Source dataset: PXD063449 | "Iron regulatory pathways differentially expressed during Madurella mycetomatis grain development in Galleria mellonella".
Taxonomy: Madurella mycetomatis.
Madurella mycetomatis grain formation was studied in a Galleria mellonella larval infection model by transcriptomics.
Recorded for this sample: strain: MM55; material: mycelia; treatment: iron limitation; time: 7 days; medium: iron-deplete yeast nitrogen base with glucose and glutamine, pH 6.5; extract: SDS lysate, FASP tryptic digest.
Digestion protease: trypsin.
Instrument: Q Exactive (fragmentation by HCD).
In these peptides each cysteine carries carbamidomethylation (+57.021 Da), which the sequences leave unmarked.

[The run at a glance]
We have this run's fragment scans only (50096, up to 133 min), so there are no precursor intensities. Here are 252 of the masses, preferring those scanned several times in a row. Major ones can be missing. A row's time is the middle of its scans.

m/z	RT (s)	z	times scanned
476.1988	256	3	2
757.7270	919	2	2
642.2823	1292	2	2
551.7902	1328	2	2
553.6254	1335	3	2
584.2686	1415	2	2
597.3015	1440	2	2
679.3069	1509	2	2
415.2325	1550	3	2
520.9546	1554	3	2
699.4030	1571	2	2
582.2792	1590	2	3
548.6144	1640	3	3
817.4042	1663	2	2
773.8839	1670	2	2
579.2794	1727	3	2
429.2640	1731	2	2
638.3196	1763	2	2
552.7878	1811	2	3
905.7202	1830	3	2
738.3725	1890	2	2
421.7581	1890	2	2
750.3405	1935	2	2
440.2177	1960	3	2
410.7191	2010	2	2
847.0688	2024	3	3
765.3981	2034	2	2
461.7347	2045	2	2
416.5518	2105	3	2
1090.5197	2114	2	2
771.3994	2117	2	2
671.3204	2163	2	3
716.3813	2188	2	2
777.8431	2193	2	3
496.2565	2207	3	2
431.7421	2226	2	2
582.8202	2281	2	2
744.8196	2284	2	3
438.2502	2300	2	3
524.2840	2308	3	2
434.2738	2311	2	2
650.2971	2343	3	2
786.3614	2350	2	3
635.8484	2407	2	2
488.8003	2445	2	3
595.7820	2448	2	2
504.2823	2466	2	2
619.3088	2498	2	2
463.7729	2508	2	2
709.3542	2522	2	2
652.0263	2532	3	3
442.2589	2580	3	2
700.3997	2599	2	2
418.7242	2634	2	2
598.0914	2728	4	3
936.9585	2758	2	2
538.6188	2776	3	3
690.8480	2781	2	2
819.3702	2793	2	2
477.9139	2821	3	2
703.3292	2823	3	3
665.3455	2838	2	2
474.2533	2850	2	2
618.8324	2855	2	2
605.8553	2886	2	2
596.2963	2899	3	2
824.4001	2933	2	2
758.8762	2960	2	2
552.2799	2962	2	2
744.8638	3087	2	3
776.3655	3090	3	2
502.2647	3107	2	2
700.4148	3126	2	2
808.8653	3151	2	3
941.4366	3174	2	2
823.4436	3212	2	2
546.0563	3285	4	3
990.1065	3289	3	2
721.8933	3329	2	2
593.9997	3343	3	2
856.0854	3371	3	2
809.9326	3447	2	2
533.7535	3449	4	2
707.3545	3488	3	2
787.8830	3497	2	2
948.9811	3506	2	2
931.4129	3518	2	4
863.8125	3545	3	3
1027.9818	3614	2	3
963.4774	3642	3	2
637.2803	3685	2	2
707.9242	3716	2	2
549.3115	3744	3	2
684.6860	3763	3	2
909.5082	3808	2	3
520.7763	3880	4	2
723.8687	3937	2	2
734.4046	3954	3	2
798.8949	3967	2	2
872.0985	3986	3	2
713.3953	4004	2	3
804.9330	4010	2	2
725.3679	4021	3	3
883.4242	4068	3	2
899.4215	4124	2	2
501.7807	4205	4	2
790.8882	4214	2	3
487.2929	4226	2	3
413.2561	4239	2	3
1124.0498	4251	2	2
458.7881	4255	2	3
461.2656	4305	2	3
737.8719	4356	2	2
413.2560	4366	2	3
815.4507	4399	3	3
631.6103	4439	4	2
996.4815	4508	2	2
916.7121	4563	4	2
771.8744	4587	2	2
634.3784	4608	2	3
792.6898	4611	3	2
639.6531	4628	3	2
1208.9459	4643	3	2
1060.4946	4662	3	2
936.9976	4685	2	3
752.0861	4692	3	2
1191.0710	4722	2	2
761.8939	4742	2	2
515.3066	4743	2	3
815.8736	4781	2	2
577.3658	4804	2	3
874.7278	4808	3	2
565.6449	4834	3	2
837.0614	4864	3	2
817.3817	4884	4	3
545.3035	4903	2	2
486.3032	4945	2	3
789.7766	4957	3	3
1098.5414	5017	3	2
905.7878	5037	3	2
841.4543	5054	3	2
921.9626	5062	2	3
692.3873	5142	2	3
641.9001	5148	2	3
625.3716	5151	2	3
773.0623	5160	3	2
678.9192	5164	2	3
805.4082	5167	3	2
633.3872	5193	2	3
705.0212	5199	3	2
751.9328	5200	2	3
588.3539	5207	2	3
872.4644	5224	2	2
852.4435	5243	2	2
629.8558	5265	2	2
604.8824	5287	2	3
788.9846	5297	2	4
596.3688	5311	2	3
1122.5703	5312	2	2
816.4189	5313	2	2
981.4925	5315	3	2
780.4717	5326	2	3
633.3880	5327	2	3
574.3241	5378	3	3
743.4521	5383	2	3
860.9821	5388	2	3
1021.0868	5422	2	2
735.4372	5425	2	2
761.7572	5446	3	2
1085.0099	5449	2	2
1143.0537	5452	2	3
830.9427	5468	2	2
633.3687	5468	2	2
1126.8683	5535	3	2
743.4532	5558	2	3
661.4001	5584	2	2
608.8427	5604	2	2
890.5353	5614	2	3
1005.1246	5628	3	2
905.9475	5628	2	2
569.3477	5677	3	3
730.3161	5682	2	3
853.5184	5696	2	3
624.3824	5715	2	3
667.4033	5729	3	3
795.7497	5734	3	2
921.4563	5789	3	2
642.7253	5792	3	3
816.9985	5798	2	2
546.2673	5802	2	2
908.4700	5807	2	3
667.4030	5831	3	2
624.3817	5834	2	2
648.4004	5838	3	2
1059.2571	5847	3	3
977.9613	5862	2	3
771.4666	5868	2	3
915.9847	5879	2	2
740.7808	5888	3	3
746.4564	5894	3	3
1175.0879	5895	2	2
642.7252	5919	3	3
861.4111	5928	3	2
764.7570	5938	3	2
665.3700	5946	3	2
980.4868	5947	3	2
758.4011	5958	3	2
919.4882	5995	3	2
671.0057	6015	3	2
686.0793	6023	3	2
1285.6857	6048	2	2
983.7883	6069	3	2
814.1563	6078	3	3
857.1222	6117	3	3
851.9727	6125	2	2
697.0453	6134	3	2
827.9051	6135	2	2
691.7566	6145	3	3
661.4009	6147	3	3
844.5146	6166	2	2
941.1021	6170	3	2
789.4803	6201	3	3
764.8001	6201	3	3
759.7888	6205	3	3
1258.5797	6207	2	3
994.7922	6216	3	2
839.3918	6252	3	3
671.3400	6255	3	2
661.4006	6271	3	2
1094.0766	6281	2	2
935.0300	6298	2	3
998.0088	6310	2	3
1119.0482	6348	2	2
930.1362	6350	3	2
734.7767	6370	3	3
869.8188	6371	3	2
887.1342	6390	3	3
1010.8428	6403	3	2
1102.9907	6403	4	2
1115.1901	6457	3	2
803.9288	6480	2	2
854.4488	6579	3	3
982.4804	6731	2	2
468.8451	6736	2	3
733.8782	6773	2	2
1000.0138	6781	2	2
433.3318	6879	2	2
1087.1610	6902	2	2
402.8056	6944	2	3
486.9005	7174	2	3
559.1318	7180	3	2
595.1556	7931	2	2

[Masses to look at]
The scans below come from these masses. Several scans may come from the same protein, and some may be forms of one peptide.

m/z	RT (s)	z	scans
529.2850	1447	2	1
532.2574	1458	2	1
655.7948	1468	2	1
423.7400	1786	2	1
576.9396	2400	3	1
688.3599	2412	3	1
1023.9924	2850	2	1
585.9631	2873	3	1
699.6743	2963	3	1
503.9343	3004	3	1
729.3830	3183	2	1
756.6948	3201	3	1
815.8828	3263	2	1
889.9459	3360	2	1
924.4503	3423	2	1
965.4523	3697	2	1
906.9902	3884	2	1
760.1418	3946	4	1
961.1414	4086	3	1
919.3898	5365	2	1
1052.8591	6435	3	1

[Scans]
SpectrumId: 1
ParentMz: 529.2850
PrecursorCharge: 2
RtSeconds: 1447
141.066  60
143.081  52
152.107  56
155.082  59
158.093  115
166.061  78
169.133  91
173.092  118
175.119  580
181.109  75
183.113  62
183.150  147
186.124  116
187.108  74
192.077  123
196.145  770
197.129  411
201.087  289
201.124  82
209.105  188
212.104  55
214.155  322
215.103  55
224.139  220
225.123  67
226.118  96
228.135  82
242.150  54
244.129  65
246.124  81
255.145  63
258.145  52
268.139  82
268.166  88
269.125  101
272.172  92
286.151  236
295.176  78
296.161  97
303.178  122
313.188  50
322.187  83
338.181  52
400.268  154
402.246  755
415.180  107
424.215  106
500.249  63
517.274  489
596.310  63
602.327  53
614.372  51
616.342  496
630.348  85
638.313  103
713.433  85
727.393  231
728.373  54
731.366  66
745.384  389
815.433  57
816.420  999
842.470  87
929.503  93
Possible sequences:
1) QLAEVDVQR: 99%
Source protein: Serine/threonine-protein phosphatase (MMYC01_200159, A0A150AS86)
Annotated peaks: {"158.093": "y1-NH3", "173.092": "AE-CO internal", "175.119": "y1", "187.108": "VD-CO internal", "201.087": "AE internal", "214.155": "a2", "215.103": "VD internal", "224.139": "b2-H2O", "225.123": "b2-NH3", "228.135": "VQ internal", "242.150": "b2", "286.151": "y2-NH3", "295.176": "b3-H2O", "296.161": "b3-NH3", "303.178": "y2", "313.188": "b3", "402.246": "y3", "415.180": "AEVD internal", "424.215": "b4-H2O", "500.249": "y4-NH3", "517.274": "y4", "616.342": "y5", "638.313": "b6-H2O", "745.384": "y6", "816.420": "y7", "929.503": "y8"}

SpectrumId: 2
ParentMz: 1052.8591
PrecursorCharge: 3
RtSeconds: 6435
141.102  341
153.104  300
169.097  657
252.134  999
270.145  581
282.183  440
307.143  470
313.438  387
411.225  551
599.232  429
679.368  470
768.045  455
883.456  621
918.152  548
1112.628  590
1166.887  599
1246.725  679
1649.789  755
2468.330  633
Possible sequences:
1) VPAELTSANLEPATIPTVDGWIESLMNCK: 30%
Source protein: Serine/threonine-protein phosphatase (MMYC01_200159, A0A150AS86), if the peptide is right
Annotated peaks: {"307.143": "y2", "883.456": "b9", "1649.789": "y14"}

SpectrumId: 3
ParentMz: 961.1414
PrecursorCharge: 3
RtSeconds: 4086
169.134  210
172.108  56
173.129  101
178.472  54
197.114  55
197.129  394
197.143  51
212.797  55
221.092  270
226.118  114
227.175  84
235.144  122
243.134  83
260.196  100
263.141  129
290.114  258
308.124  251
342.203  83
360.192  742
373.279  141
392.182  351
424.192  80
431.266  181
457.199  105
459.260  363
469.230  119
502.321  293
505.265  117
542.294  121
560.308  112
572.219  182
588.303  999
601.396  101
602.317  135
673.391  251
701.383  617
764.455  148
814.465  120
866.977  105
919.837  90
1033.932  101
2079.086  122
Possible sequences: none found

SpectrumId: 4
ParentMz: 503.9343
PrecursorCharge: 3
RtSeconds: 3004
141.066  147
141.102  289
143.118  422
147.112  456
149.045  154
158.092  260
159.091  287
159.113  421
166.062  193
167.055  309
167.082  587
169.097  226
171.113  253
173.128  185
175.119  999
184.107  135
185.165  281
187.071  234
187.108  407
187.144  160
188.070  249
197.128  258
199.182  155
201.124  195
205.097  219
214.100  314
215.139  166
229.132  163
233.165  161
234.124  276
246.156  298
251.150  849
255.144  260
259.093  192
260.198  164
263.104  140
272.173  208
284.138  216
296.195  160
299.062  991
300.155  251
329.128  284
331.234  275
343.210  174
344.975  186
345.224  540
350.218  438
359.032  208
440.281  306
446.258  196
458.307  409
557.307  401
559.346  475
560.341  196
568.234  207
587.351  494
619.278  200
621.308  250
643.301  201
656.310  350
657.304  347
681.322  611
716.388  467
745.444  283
Possible sequences:
1) IHVTDDIEEIVAR: 99%
Source protein: Pre-mRNA-splicing factor CWC2 (MMYC01_203649, A0A175W633)
Annotated peaks: {"158.092": "y1-NH3", "175.119": "y1", "229.132": "y2-NH3", "246.156": "y2", "251.150": "b2", "345.224": "y3", "350.218": "b3", "458.307": "y4", "587.351": "y5", "681.322": "b6", "716.388": "y6"}

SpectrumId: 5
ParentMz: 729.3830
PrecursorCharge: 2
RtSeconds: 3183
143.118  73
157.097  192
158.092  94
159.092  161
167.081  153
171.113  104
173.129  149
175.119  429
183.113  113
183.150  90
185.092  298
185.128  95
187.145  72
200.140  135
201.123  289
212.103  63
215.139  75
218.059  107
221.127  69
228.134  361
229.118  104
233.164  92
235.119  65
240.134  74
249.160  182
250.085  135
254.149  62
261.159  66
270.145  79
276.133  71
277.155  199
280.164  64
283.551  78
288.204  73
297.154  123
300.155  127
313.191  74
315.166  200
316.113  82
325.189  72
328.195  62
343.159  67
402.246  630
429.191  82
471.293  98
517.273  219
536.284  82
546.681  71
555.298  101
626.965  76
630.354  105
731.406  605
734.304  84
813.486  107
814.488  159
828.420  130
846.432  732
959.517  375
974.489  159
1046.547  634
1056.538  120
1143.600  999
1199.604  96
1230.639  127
Possible sequences:
1) GGLSPSIDTLDNIR: 99%
Source protein: Serine/threonine-protein phosphatase (MMYC01_200159, A0A150AS86)
Annotated peaks: {"143.118": "GL-CO internal", "157.097": "SP-CO internal", "158.092": "y1-NH3", "167.081": "SP-H2O internal", "171.113": "GL internal", "173.129": "LS-CO internal", "175.119": "y1", "183.113": "LS-H2O internal", "185.092": "SP internal", "187.145": "TL-CO internal", "200.140": "a3", "201.123": "LS internal", "215.139": "TL internal", "228.134": "b3", "229.118": "ID internal", "288.204": "y2", "297.154": "b4-H2O", "315.166": "b4", "343.159": "LDN internal", "402.246": "y3", "517.273": "y4", "630.354": "y5", "731.406": "y6", "846.432": "y7", "959.517": "y8", "1046.547": "y9", "1143.600": "y10", "1230.639": "y11"}

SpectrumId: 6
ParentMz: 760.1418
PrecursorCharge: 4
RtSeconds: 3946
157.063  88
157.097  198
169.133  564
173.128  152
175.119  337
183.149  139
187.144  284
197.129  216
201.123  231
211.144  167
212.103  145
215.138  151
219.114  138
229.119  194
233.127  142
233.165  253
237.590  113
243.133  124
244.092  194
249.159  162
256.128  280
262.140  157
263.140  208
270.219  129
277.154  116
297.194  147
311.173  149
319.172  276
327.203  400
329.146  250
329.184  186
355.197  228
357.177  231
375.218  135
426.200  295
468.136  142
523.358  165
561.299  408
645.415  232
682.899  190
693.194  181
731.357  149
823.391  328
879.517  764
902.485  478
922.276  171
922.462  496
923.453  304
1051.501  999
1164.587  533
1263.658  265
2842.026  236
Possible sequences:
1) GVGDQEEGGQQDLVFIVEEKPHPLFIR at M+1: 60%
Source protein: Protein psi1 (MMYC01_203549, A0A175WBN4), if the peptide is right
Annotated peaks: {"157.097": "b2", "175.119": "y1", "329.146": "b4", "645.415": "y5", "682.899": "y11++", "879.517": "y7"}

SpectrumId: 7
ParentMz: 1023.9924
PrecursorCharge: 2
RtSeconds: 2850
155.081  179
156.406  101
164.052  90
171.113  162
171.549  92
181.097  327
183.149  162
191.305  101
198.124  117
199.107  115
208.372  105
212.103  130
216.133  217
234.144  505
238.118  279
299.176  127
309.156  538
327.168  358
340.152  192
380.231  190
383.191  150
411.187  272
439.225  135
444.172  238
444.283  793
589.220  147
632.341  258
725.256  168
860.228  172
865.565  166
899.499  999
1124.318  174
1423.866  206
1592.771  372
Possible sequences:
1) AGPTQPGSSDSYPGLGMPISK: 90%
Source protein: Protein psi1 (MMYC01_203549, A0A175WBN4)
Annotated peaks: {"155.081": "GP internal", "171.113": "GL internal", "181.097": "PT-H2O internal", "198.124": "a3", "199.107": "PT internal", "216.133": "y2-H2O", "234.144": "y2", "309.156": "b4-H2O", "327.168": "b4", "444.172": "PGSSD internal", "444.283": "y4", "632.341": "y6", "899.499": "y9", "1592.771": "y16"}

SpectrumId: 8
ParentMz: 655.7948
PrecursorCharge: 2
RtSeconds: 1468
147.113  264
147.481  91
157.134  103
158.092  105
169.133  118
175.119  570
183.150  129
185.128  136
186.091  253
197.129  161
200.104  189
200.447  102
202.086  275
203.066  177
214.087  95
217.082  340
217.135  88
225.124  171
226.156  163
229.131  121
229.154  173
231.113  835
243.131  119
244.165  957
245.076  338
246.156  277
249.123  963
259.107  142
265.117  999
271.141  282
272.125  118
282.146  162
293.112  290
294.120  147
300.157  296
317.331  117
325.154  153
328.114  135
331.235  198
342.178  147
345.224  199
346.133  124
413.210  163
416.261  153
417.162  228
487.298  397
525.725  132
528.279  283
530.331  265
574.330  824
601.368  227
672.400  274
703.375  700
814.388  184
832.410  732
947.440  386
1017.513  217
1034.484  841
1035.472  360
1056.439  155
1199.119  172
Possible sequences:
1) EFSDEESAAVAR: 99%
Source protein: Uncharacterized protein (MMYC01_207486, A0A175VWR9)
Annotated peaks: {"158.092": "y1-NH3", "175.119": "y1", "229.131": "y2-NH3", "246.156": "y2", "249.123": "a2", "259.107": "b2-H2O", "345.224": "y3", "416.261": "y4", "417.162": "EESA internal", "487.298": "y5", "574.330": "y6", "703.375": "y7", "832.410": "y8", "947.440": "y9", "1034.484": "y10"}

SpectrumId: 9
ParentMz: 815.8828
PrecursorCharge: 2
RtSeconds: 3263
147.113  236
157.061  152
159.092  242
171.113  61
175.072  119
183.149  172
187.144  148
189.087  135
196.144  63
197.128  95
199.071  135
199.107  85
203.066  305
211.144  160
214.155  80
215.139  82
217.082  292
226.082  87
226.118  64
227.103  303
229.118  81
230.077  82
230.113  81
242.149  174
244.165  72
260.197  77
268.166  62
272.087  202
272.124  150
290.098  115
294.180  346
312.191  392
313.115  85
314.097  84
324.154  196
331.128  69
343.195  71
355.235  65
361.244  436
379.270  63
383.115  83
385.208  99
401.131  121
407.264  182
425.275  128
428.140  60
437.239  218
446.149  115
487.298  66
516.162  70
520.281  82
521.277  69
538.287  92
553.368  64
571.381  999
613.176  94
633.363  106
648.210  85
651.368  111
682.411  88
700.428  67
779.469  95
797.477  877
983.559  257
Possible sequences:
1) SDSENDWPEPITIK: 99%
Source protein: Survival factor 1 (MMYC01_200913, A0A175WEU4)
Annotated peaks: {"147.113": "y1", "159.092": "immonium W", "175.072": "a2", "183.149": "PI-CO internal", "187.144": "IT-CO internal", "189.087": "SE-CO internal", "197.128": "IT-H2O internal", "199.071": "SE-H2O internal", "199.107": "PE-CO internal", "203.066": "b2", "211.144": "PI internal", "215.139": "IT internal", "217.082": "SE internal", "227.103": "PE internal", "230.077": "ND internal", "260.197": "y2", "272.087": "b3-H2O", "290.098": "b3", "294.180": "PIT-H2O internal", "312.191": "PIT internal", "324.154": "PEP internal", "361.244": "y3", "401.131": "b4-H2O", "425.275": "PITI internal", "437.239": "PEPI internal", "446.149": "DSEN internal", "538.287": "PEPIT internal", "553.368": "y5-H2O", "571.381": "y5", "648.210": "b6", "651.368": "PEPITI internal", "682.411": "y6-H2O", "700.428": "y6", "779.469": "y7-H2O", "797.477": "y7", "983.559": "y8"}

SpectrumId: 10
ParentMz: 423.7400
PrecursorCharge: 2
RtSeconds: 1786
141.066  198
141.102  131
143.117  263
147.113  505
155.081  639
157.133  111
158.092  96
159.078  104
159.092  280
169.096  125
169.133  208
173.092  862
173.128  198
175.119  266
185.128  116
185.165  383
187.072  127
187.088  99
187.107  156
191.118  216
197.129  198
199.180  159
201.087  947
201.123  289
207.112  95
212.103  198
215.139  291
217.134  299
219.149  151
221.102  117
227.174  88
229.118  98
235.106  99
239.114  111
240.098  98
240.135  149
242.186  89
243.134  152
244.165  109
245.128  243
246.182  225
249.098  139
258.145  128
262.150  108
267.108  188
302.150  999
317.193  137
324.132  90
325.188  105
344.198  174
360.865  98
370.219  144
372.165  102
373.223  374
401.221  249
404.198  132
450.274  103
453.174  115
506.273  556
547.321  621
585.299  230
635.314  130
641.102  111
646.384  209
Possible sequences:
1) AEVPGFVK: 98%
Source protein: Survival factor 1 (MMYC01_200913, A0A175WEU4)
Annotated peaks: {"147.113": "y1", "173.092": "a2", "201.087": "b2", "246.182": "y2", "302.150": "PGF internal", "401.221": "VPGF internal", "450.274": "y4", "547.321": "y5", "646.384": "y6"}

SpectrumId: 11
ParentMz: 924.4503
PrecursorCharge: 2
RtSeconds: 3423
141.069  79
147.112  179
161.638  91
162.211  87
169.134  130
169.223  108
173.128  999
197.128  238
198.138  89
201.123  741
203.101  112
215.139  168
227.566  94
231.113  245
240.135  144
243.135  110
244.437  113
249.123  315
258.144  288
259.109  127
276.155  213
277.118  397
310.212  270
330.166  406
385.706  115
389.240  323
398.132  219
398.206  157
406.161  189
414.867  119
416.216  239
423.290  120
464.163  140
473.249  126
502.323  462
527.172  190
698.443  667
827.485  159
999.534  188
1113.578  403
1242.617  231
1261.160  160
Possible sequences:
1) SIEFEEGGGDEPVLLEK: 99%
Source protein: Uncharacterized protein (MMYC01_207486, A0A175VWR9)
Annotated peaks: {"147.112": "y1", "169.134": "PV-CO internal", "173.128": "a2", "197.128": "PV internal", "201.123": "b2", "215.139": "IE-CO internal", "243.135": "IE internal", "249.123": "EF-CO internal", "258.144": "y2-H2O", "259.109": "EF-H2O internal", "276.155": "y2", "277.118": "EF internal", "310.212": "PVL internal", "330.166": "b3", "389.240": "y3", "406.161": "EFE internal", "502.323": "y4", "698.443": "y6", "827.485": "y7", "999.534": "y9", "1113.578": "y11", "1242.617": "y12"}

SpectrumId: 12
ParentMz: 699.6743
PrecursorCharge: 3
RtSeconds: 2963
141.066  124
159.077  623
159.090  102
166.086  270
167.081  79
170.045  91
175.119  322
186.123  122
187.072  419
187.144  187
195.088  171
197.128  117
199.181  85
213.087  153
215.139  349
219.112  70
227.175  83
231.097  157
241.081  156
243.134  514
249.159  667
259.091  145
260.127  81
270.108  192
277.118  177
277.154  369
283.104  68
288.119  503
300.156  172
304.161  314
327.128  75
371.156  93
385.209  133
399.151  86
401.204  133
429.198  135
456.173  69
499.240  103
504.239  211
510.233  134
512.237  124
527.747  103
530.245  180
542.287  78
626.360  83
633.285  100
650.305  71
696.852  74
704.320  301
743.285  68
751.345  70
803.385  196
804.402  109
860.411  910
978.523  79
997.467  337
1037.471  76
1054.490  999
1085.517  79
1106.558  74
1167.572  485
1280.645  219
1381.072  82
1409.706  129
Possible sequences:
1) TGETGELEIIGHGVAEAEER: 99%
Source protein: N-terminal acetyltransferase 2 (MMYC01_200589, A0A175WGQ2)
Annotated peaks: {"141.066": "b2-H2O", "159.077": "b2", "175.119": "y1", "187.072": "GE internal", "195.088": "GH internal", "199.181": "II-CO internal", "213.087": "ET-H2O internal", "215.139": "EL-CO internal", "227.175": "II internal", "231.097": "ET internal", "241.081": "EE-H2O internal", "243.134": "EL internal", "259.091": "EE internal", "260.127": "a3", "270.108": "b3-H2O", "288.119": "b3", "300.156": "GEL internal", "304.161": "y2", "371.156": "b4-H2O", "401.204": "TGEL internal", "429.198": "GELE internal", "499.240": "y9++", "504.239": "y4", "527.747": "y10++", "633.285": "y5", "704.320": "y6", "803.385": "y7", "860.411": "y8", "997.467": "y9", "1037.471": "y10-NH3", "1054.490": "y10", "1167.572": "y11", "1280.645": "y12", "1409.706": "y13"}

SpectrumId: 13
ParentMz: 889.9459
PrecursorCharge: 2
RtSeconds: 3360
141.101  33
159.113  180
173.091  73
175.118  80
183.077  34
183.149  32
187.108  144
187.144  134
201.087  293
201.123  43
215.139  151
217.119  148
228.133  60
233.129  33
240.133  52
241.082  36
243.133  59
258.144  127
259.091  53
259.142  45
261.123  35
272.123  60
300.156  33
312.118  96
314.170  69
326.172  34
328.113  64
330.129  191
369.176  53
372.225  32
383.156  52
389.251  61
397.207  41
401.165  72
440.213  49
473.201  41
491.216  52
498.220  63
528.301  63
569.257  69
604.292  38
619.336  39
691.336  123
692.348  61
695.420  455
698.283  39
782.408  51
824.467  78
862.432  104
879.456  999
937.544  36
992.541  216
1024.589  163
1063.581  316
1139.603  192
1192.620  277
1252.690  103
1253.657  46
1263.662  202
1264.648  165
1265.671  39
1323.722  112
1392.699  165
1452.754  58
Possible sequences:
1) SVAEEAEAIPYTELTR: 99%
Source protein: Survival factor 1 (MMYC01_200913, A0A175WEU4)
Annotated peaks: {"159.113": "a2", "173.091": "AE-CO internal", "175.118": "y1", "183.077": "AE-H2O internal", "187.108": "b2", "187.144": "LT-CO internal", "201.087": "AE internal", "215.139": "LT internal", "233.129": "PY-CO internal", "240.133": "b3-H2O", "241.082": "EE-H2O internal", "243.133": "EL internal", "258.144": "b3", "259.091": "EE internal", "259.142": "y2-NH3", "261.123": "PY internal", "272.123": "AEA internal", "300.156": "VAE internal", "312.118": "AEE-H2O internal", "314.170": "EAI internal", "330.129": "AEE internal", "369.176": "b4-H2O", "372.225": "y3-NH3", "389.251": "y3", "401.165": "AEEA internal", "491.216": "PYTE internal", "498.220": "b5-H2O", "569.257": "b6-H2O", "619.336": "y5", "782.408": "y6", "862.432": "y7-NH3", "879.456": "y7", "992.541": "y8", "1063.581": "y9", "1192.620": "y10", "1263.662": "y11", "1392.699": "y12"}

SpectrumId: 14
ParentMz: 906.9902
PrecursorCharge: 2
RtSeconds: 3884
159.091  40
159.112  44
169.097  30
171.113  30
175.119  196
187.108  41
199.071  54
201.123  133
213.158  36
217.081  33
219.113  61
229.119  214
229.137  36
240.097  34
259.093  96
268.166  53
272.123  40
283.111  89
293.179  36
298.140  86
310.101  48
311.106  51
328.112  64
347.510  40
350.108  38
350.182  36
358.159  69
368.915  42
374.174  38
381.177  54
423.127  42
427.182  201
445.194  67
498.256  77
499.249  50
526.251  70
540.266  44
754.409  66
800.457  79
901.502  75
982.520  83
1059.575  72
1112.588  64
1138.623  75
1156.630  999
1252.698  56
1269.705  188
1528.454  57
Possible sequences:
1) TDEVLVPVIRDMNRR: 80%
Source protein: DNA repair protein rad13 (MMYC01_202330, A0A175WDN7), if the peptide is right
Annotated peaks: {"175.119": "y1", "199.071": "b2-H2O", "201.123": "EV-CO internal", "213.158": "VL internal", "217.081": "b2", "229.119": "EV internal", "328.112": "b3-H2O", "427.182": "b4-H2O", "445.194": "b4", "540.266": "b5-H2O", "754.409": "b7", "1059.575": "y8", "1138.623": "y9-H2O", "1156.630": "y9"}

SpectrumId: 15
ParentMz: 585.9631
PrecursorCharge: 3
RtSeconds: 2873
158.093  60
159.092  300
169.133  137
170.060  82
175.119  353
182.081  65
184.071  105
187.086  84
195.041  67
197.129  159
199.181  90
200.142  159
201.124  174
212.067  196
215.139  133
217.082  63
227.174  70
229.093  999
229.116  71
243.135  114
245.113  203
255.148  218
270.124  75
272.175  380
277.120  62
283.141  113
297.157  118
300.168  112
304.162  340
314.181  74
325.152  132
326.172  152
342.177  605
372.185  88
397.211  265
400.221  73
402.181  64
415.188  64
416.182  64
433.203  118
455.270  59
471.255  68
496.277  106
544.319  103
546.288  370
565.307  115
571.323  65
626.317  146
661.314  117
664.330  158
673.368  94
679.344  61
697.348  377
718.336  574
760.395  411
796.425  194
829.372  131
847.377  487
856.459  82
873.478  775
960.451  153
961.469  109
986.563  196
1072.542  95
Possible sequences:
1) DGKPVEAVIEGDLEER: 99%
Source protein: Survival factor 1 (MMYC01_200913, A0A175WEU4)
Annotated peaks: {"158.093": "y1-NH3", "175.119": "y1", "283.141": "b3-H2O", "304.162": "y2", "326.172": "PVE internal", "397.211": "PVEA internal", "415.188": "y3-H2O", "416.182": "y3-NH3", "433.203": "y3", "496.277": "PVEAV internal", "546.288": "y4", "626.317": "b6", "661.314": "y5", "679.344": "b7-H2O", "697.348": "b7", "718.336": "y6", "796.425": "b8", "829.372": "y7-H2O", "847.377": "y7", "960.451": "y8"}

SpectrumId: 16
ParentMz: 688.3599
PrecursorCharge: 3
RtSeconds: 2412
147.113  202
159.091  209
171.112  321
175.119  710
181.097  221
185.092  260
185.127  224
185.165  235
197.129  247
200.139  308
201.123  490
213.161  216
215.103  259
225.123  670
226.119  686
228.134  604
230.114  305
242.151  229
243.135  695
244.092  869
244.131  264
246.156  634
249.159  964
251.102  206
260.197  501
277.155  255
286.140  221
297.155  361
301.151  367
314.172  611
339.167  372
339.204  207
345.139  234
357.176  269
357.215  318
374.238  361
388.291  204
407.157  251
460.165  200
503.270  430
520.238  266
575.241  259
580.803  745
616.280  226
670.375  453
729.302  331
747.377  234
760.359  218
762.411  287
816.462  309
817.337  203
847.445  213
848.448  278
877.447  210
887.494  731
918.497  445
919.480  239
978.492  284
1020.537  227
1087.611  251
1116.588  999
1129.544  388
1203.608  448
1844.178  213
Possible sequences:
1) LYDQLNISPTATQDDIKK: 98%
Source protein: Protein psi1 (MMYC01_203549, A0A175WBN4)
Annotated peaks: {"147.113": "y1", "249.159": "a2", "277.155": "b2", "388.291": "y3", "520.238": "b4", "747.377": "b6", "847.445": "y7", "918.497": "y8", "1116.588": "y10", "1203.608": "y11"}

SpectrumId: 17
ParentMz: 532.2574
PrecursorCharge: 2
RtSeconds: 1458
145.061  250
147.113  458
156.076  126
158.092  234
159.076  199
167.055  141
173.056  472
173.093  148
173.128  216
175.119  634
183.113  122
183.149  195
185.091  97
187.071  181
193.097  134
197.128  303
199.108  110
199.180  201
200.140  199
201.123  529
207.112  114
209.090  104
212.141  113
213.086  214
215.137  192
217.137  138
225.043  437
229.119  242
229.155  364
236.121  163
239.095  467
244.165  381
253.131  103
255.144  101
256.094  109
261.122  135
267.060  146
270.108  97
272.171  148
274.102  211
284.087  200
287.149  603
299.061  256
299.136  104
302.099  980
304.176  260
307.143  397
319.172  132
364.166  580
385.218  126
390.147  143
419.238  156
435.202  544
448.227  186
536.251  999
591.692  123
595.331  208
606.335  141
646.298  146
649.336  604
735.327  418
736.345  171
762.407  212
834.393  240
Possible sequences:
1) DGEIITAGCK: 99%
Source protein: Survival factor 1 (MMYC01_200913, A0A175WEU4)
Annotated peaks: {"145.061": "a2", "147.113": "y1", "173.056": "b2", "274.102": "a3", "284.087": "b3-H2O", "302.099": "b3", "307.143": "y2", "364.166": "y3", "390.147": "TAGC internal", "435.202": "y4", "536.251": "y5", "649.336": "y6"}

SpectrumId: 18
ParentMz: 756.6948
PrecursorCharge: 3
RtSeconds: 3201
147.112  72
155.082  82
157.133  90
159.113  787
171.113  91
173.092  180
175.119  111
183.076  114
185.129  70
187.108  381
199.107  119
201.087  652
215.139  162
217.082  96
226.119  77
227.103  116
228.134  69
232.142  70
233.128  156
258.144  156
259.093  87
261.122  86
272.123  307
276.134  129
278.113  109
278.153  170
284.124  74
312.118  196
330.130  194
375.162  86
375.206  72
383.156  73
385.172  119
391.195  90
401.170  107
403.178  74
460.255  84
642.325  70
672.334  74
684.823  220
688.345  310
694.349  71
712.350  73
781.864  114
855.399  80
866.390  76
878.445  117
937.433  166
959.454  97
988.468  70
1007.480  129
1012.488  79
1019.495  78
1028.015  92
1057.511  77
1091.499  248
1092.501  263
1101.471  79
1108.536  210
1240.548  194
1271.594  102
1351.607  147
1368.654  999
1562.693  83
Compared with scan 13, this peptide measures about 489.19 Da heavier. The peaks in common include that scan's b2 and b3. Shifted by that mass: that scan's y3 to 878.445 (y7 here), y5 to 1108.536 (y9 here), y6 to 1271.594 (y10 here), y7 to 1368.654 (y11 here).
Possible sequences:
1) SVAEEAEAIPYTELTRDDMK: 90%
Source protein: Survival factor 1 (MMYC01_200913, A0A175WEU4)
Annotated peaks: {"147.112": "y1", "159.113": "a2", "187.108": "b2", "258.144": "b3", "261.122": "y2-NH3", "272.123": "AEA internal", "278.153": "y2", "312.118": "AEE-H2O internal", "330.130": "AEE internal", "401.170": "AEEA internal", "684.823": "y11++", "878.445": "y7", "1007.480": "y8", "1091.499": "y9-NH3", "1092.501": "y9-NH3 iso1", "1108.536": "y9", "1271.594": "y10", "1351.607": "y11-NH3", "1368.654": "y11"}

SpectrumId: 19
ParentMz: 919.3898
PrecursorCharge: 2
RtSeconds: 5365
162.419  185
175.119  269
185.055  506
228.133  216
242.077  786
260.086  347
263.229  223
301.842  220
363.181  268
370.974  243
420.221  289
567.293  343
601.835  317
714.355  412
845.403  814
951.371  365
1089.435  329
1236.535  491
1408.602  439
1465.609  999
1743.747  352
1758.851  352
Possible sequences:
1) DSGLGGDFEDMFFSGTR: 99%
Source protein: Protein psi1 (MMYC01_203549, A0A175WBN4)
Annotated peaks: {"175.119": "y1", "185.055": "b2-H2O", "228.133": "GLG internal", "242.077": "b3-H2O", "260.086": "b3", "420.221": "y4", "567.293": "y5", "714.355": "y6", "845.403": "y7", "1236.535": "y10", "1408.602": "y12", "1465.609": "y13"}

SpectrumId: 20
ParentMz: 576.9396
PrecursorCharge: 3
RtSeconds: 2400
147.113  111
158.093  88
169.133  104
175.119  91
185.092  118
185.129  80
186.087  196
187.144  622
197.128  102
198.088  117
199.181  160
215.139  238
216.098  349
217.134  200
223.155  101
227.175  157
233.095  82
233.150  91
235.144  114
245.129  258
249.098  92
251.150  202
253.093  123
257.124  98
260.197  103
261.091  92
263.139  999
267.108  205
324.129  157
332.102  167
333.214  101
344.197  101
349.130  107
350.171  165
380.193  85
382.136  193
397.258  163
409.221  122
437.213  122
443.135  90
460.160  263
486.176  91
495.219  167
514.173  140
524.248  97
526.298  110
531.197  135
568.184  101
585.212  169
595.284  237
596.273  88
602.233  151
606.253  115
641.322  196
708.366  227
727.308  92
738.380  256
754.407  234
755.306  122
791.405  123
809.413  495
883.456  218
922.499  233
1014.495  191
Possible sequences:
1) CGNQAAIMEIDEHLK: 99%
Source protein: Serine/threonine-protein phosphatase (MMYC01_200159, A0A150AS86)
Annotated peaks: {"147.113": "y1", "260.197": "y2", "332.102": "b3", "380.193": "EHL internal", "382.136": "DEH internal", "397.258": "y3", "443.135": "b4-NH3", "460.160": "b4", "495.219": "IDEH internal", "514.173": "b5-NH3", "526.298": "y4", "531.197": "b5", "585.212": "b6-NH3", "602.233": "b6", "641.322": "y5", "754.407": "y6", "883.456": "y7", "1014.495": "y8"}

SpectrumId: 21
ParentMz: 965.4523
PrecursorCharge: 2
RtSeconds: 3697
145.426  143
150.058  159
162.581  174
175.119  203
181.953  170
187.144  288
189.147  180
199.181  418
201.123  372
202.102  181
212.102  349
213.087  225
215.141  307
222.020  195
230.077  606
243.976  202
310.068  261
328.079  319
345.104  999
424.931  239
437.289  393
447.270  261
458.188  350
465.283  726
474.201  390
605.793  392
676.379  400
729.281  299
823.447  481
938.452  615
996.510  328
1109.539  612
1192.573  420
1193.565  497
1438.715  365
Possible sequences: unknown

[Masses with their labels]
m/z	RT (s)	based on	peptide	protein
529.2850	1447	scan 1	QLAEVDVQR	Serine/threonine-protein phosphatase (A0A150AS86)
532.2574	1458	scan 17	DGEIITAGCK	Survival factor 1 (A0A175WEU4)
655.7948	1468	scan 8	EFSDEESAAVAR	Uncharacterized protein (A0A175VWR9)
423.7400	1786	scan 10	AEVPGFVK	Survival factor 1 (A0A175WEU4)
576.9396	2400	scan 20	CGNQAAIMEIDEHLK	Serine/threonine-protein phosphatase (A0A150AS86)
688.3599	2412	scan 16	LYDQLNISPTATQDDIKK	Protein psi1 (A0A175WBN4)
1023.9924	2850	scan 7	AGPTQPGSSDSYPGLGMPISK	Protein psi1 (A0A175WBN4)
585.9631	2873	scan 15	DGKPVEAVIEGDLEER	Survival factor 1 (A0A175WEU4)
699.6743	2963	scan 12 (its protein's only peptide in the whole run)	TGETGELEIIGHGVAEAEER	N-terminal acetyltransferase 2 (A0A175WGQ2) (rests on one peptide)
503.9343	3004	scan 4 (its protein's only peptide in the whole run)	IHVTDDIEEIVAR	Pre-mRNA-splicing factor CWC2 (A0A175W633) (rests on one peptide)
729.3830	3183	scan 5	GGLSPSIDTLDNIR	Serine/threonine-protein phosphatase (A0A150AS86)
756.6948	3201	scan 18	SVAEEAEAIPYTELTRDDMK	Survival factor 1 (A0A175WEU4)
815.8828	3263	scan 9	SDSENDWPEPITIK	Survival factor 1 (A0A175WEU4)
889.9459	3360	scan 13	SVAEEAEAIPYTELTR	Survival factor 1 (A0A175WEU4)
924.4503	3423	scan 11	SIEFEEGGGDEPVLLEK	Uncharacterized protein (A0A175VWR9)
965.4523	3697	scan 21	no label	-
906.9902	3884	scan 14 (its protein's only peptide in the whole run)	TDEVLVPVIRDMNRR (uncertain)	DNA repair protein rad13 (A0A175WDN7), if the peptide is right (rests on one peptide)
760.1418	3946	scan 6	GVGDQEEGGQQDLVFIVEEKPHPLFIR at M+1 (uncertain)	Protein psi1 (A0A175WBN4), if the peptide is right
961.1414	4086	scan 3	no label	-
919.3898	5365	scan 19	DSGLGGDFEDMFFSGTR	Protein psi1 (A0A175WBN4)
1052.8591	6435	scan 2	VPAELTSANLEPATIPTVDGWIESLMNCK (only a guess)	Serine/threonine-protein phosphatase (A0A150AS86), if the peptide is right

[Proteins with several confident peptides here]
- Scans 1, 5 and 20: 3 peptides of Serine/threonine-protein phosphatase (MMYC01_200159, A0A150AS86). These scans cover residues 40-48, 186-199 and 287-301 of its 327 residues. Scan 2 may belong here too.
- Scans 7, 16 and 19: 3 peptides of Protein psi1 (MMYC01_203549, A0A175WBN4). These scans cover residues 7-24, 141-157 and 311-331 of its 363 residues. Scan 6 may belong here too.
- Scans 8 and 11: 2 peptides of Uncharacterized protein (MMYC01_207486, A0A175VWR9). These scans cover residues 169-185 and 194-205 of its 896 residues.
- Scans 9, 10, 13, 15, 17 and 18: 6 peptides of Survival factor 1 (MMYC01_200913, A0A175WEU4). These scans cover residues 27-46, 261-270, 280-293, 302-317 and 325-332 of its 381 residues.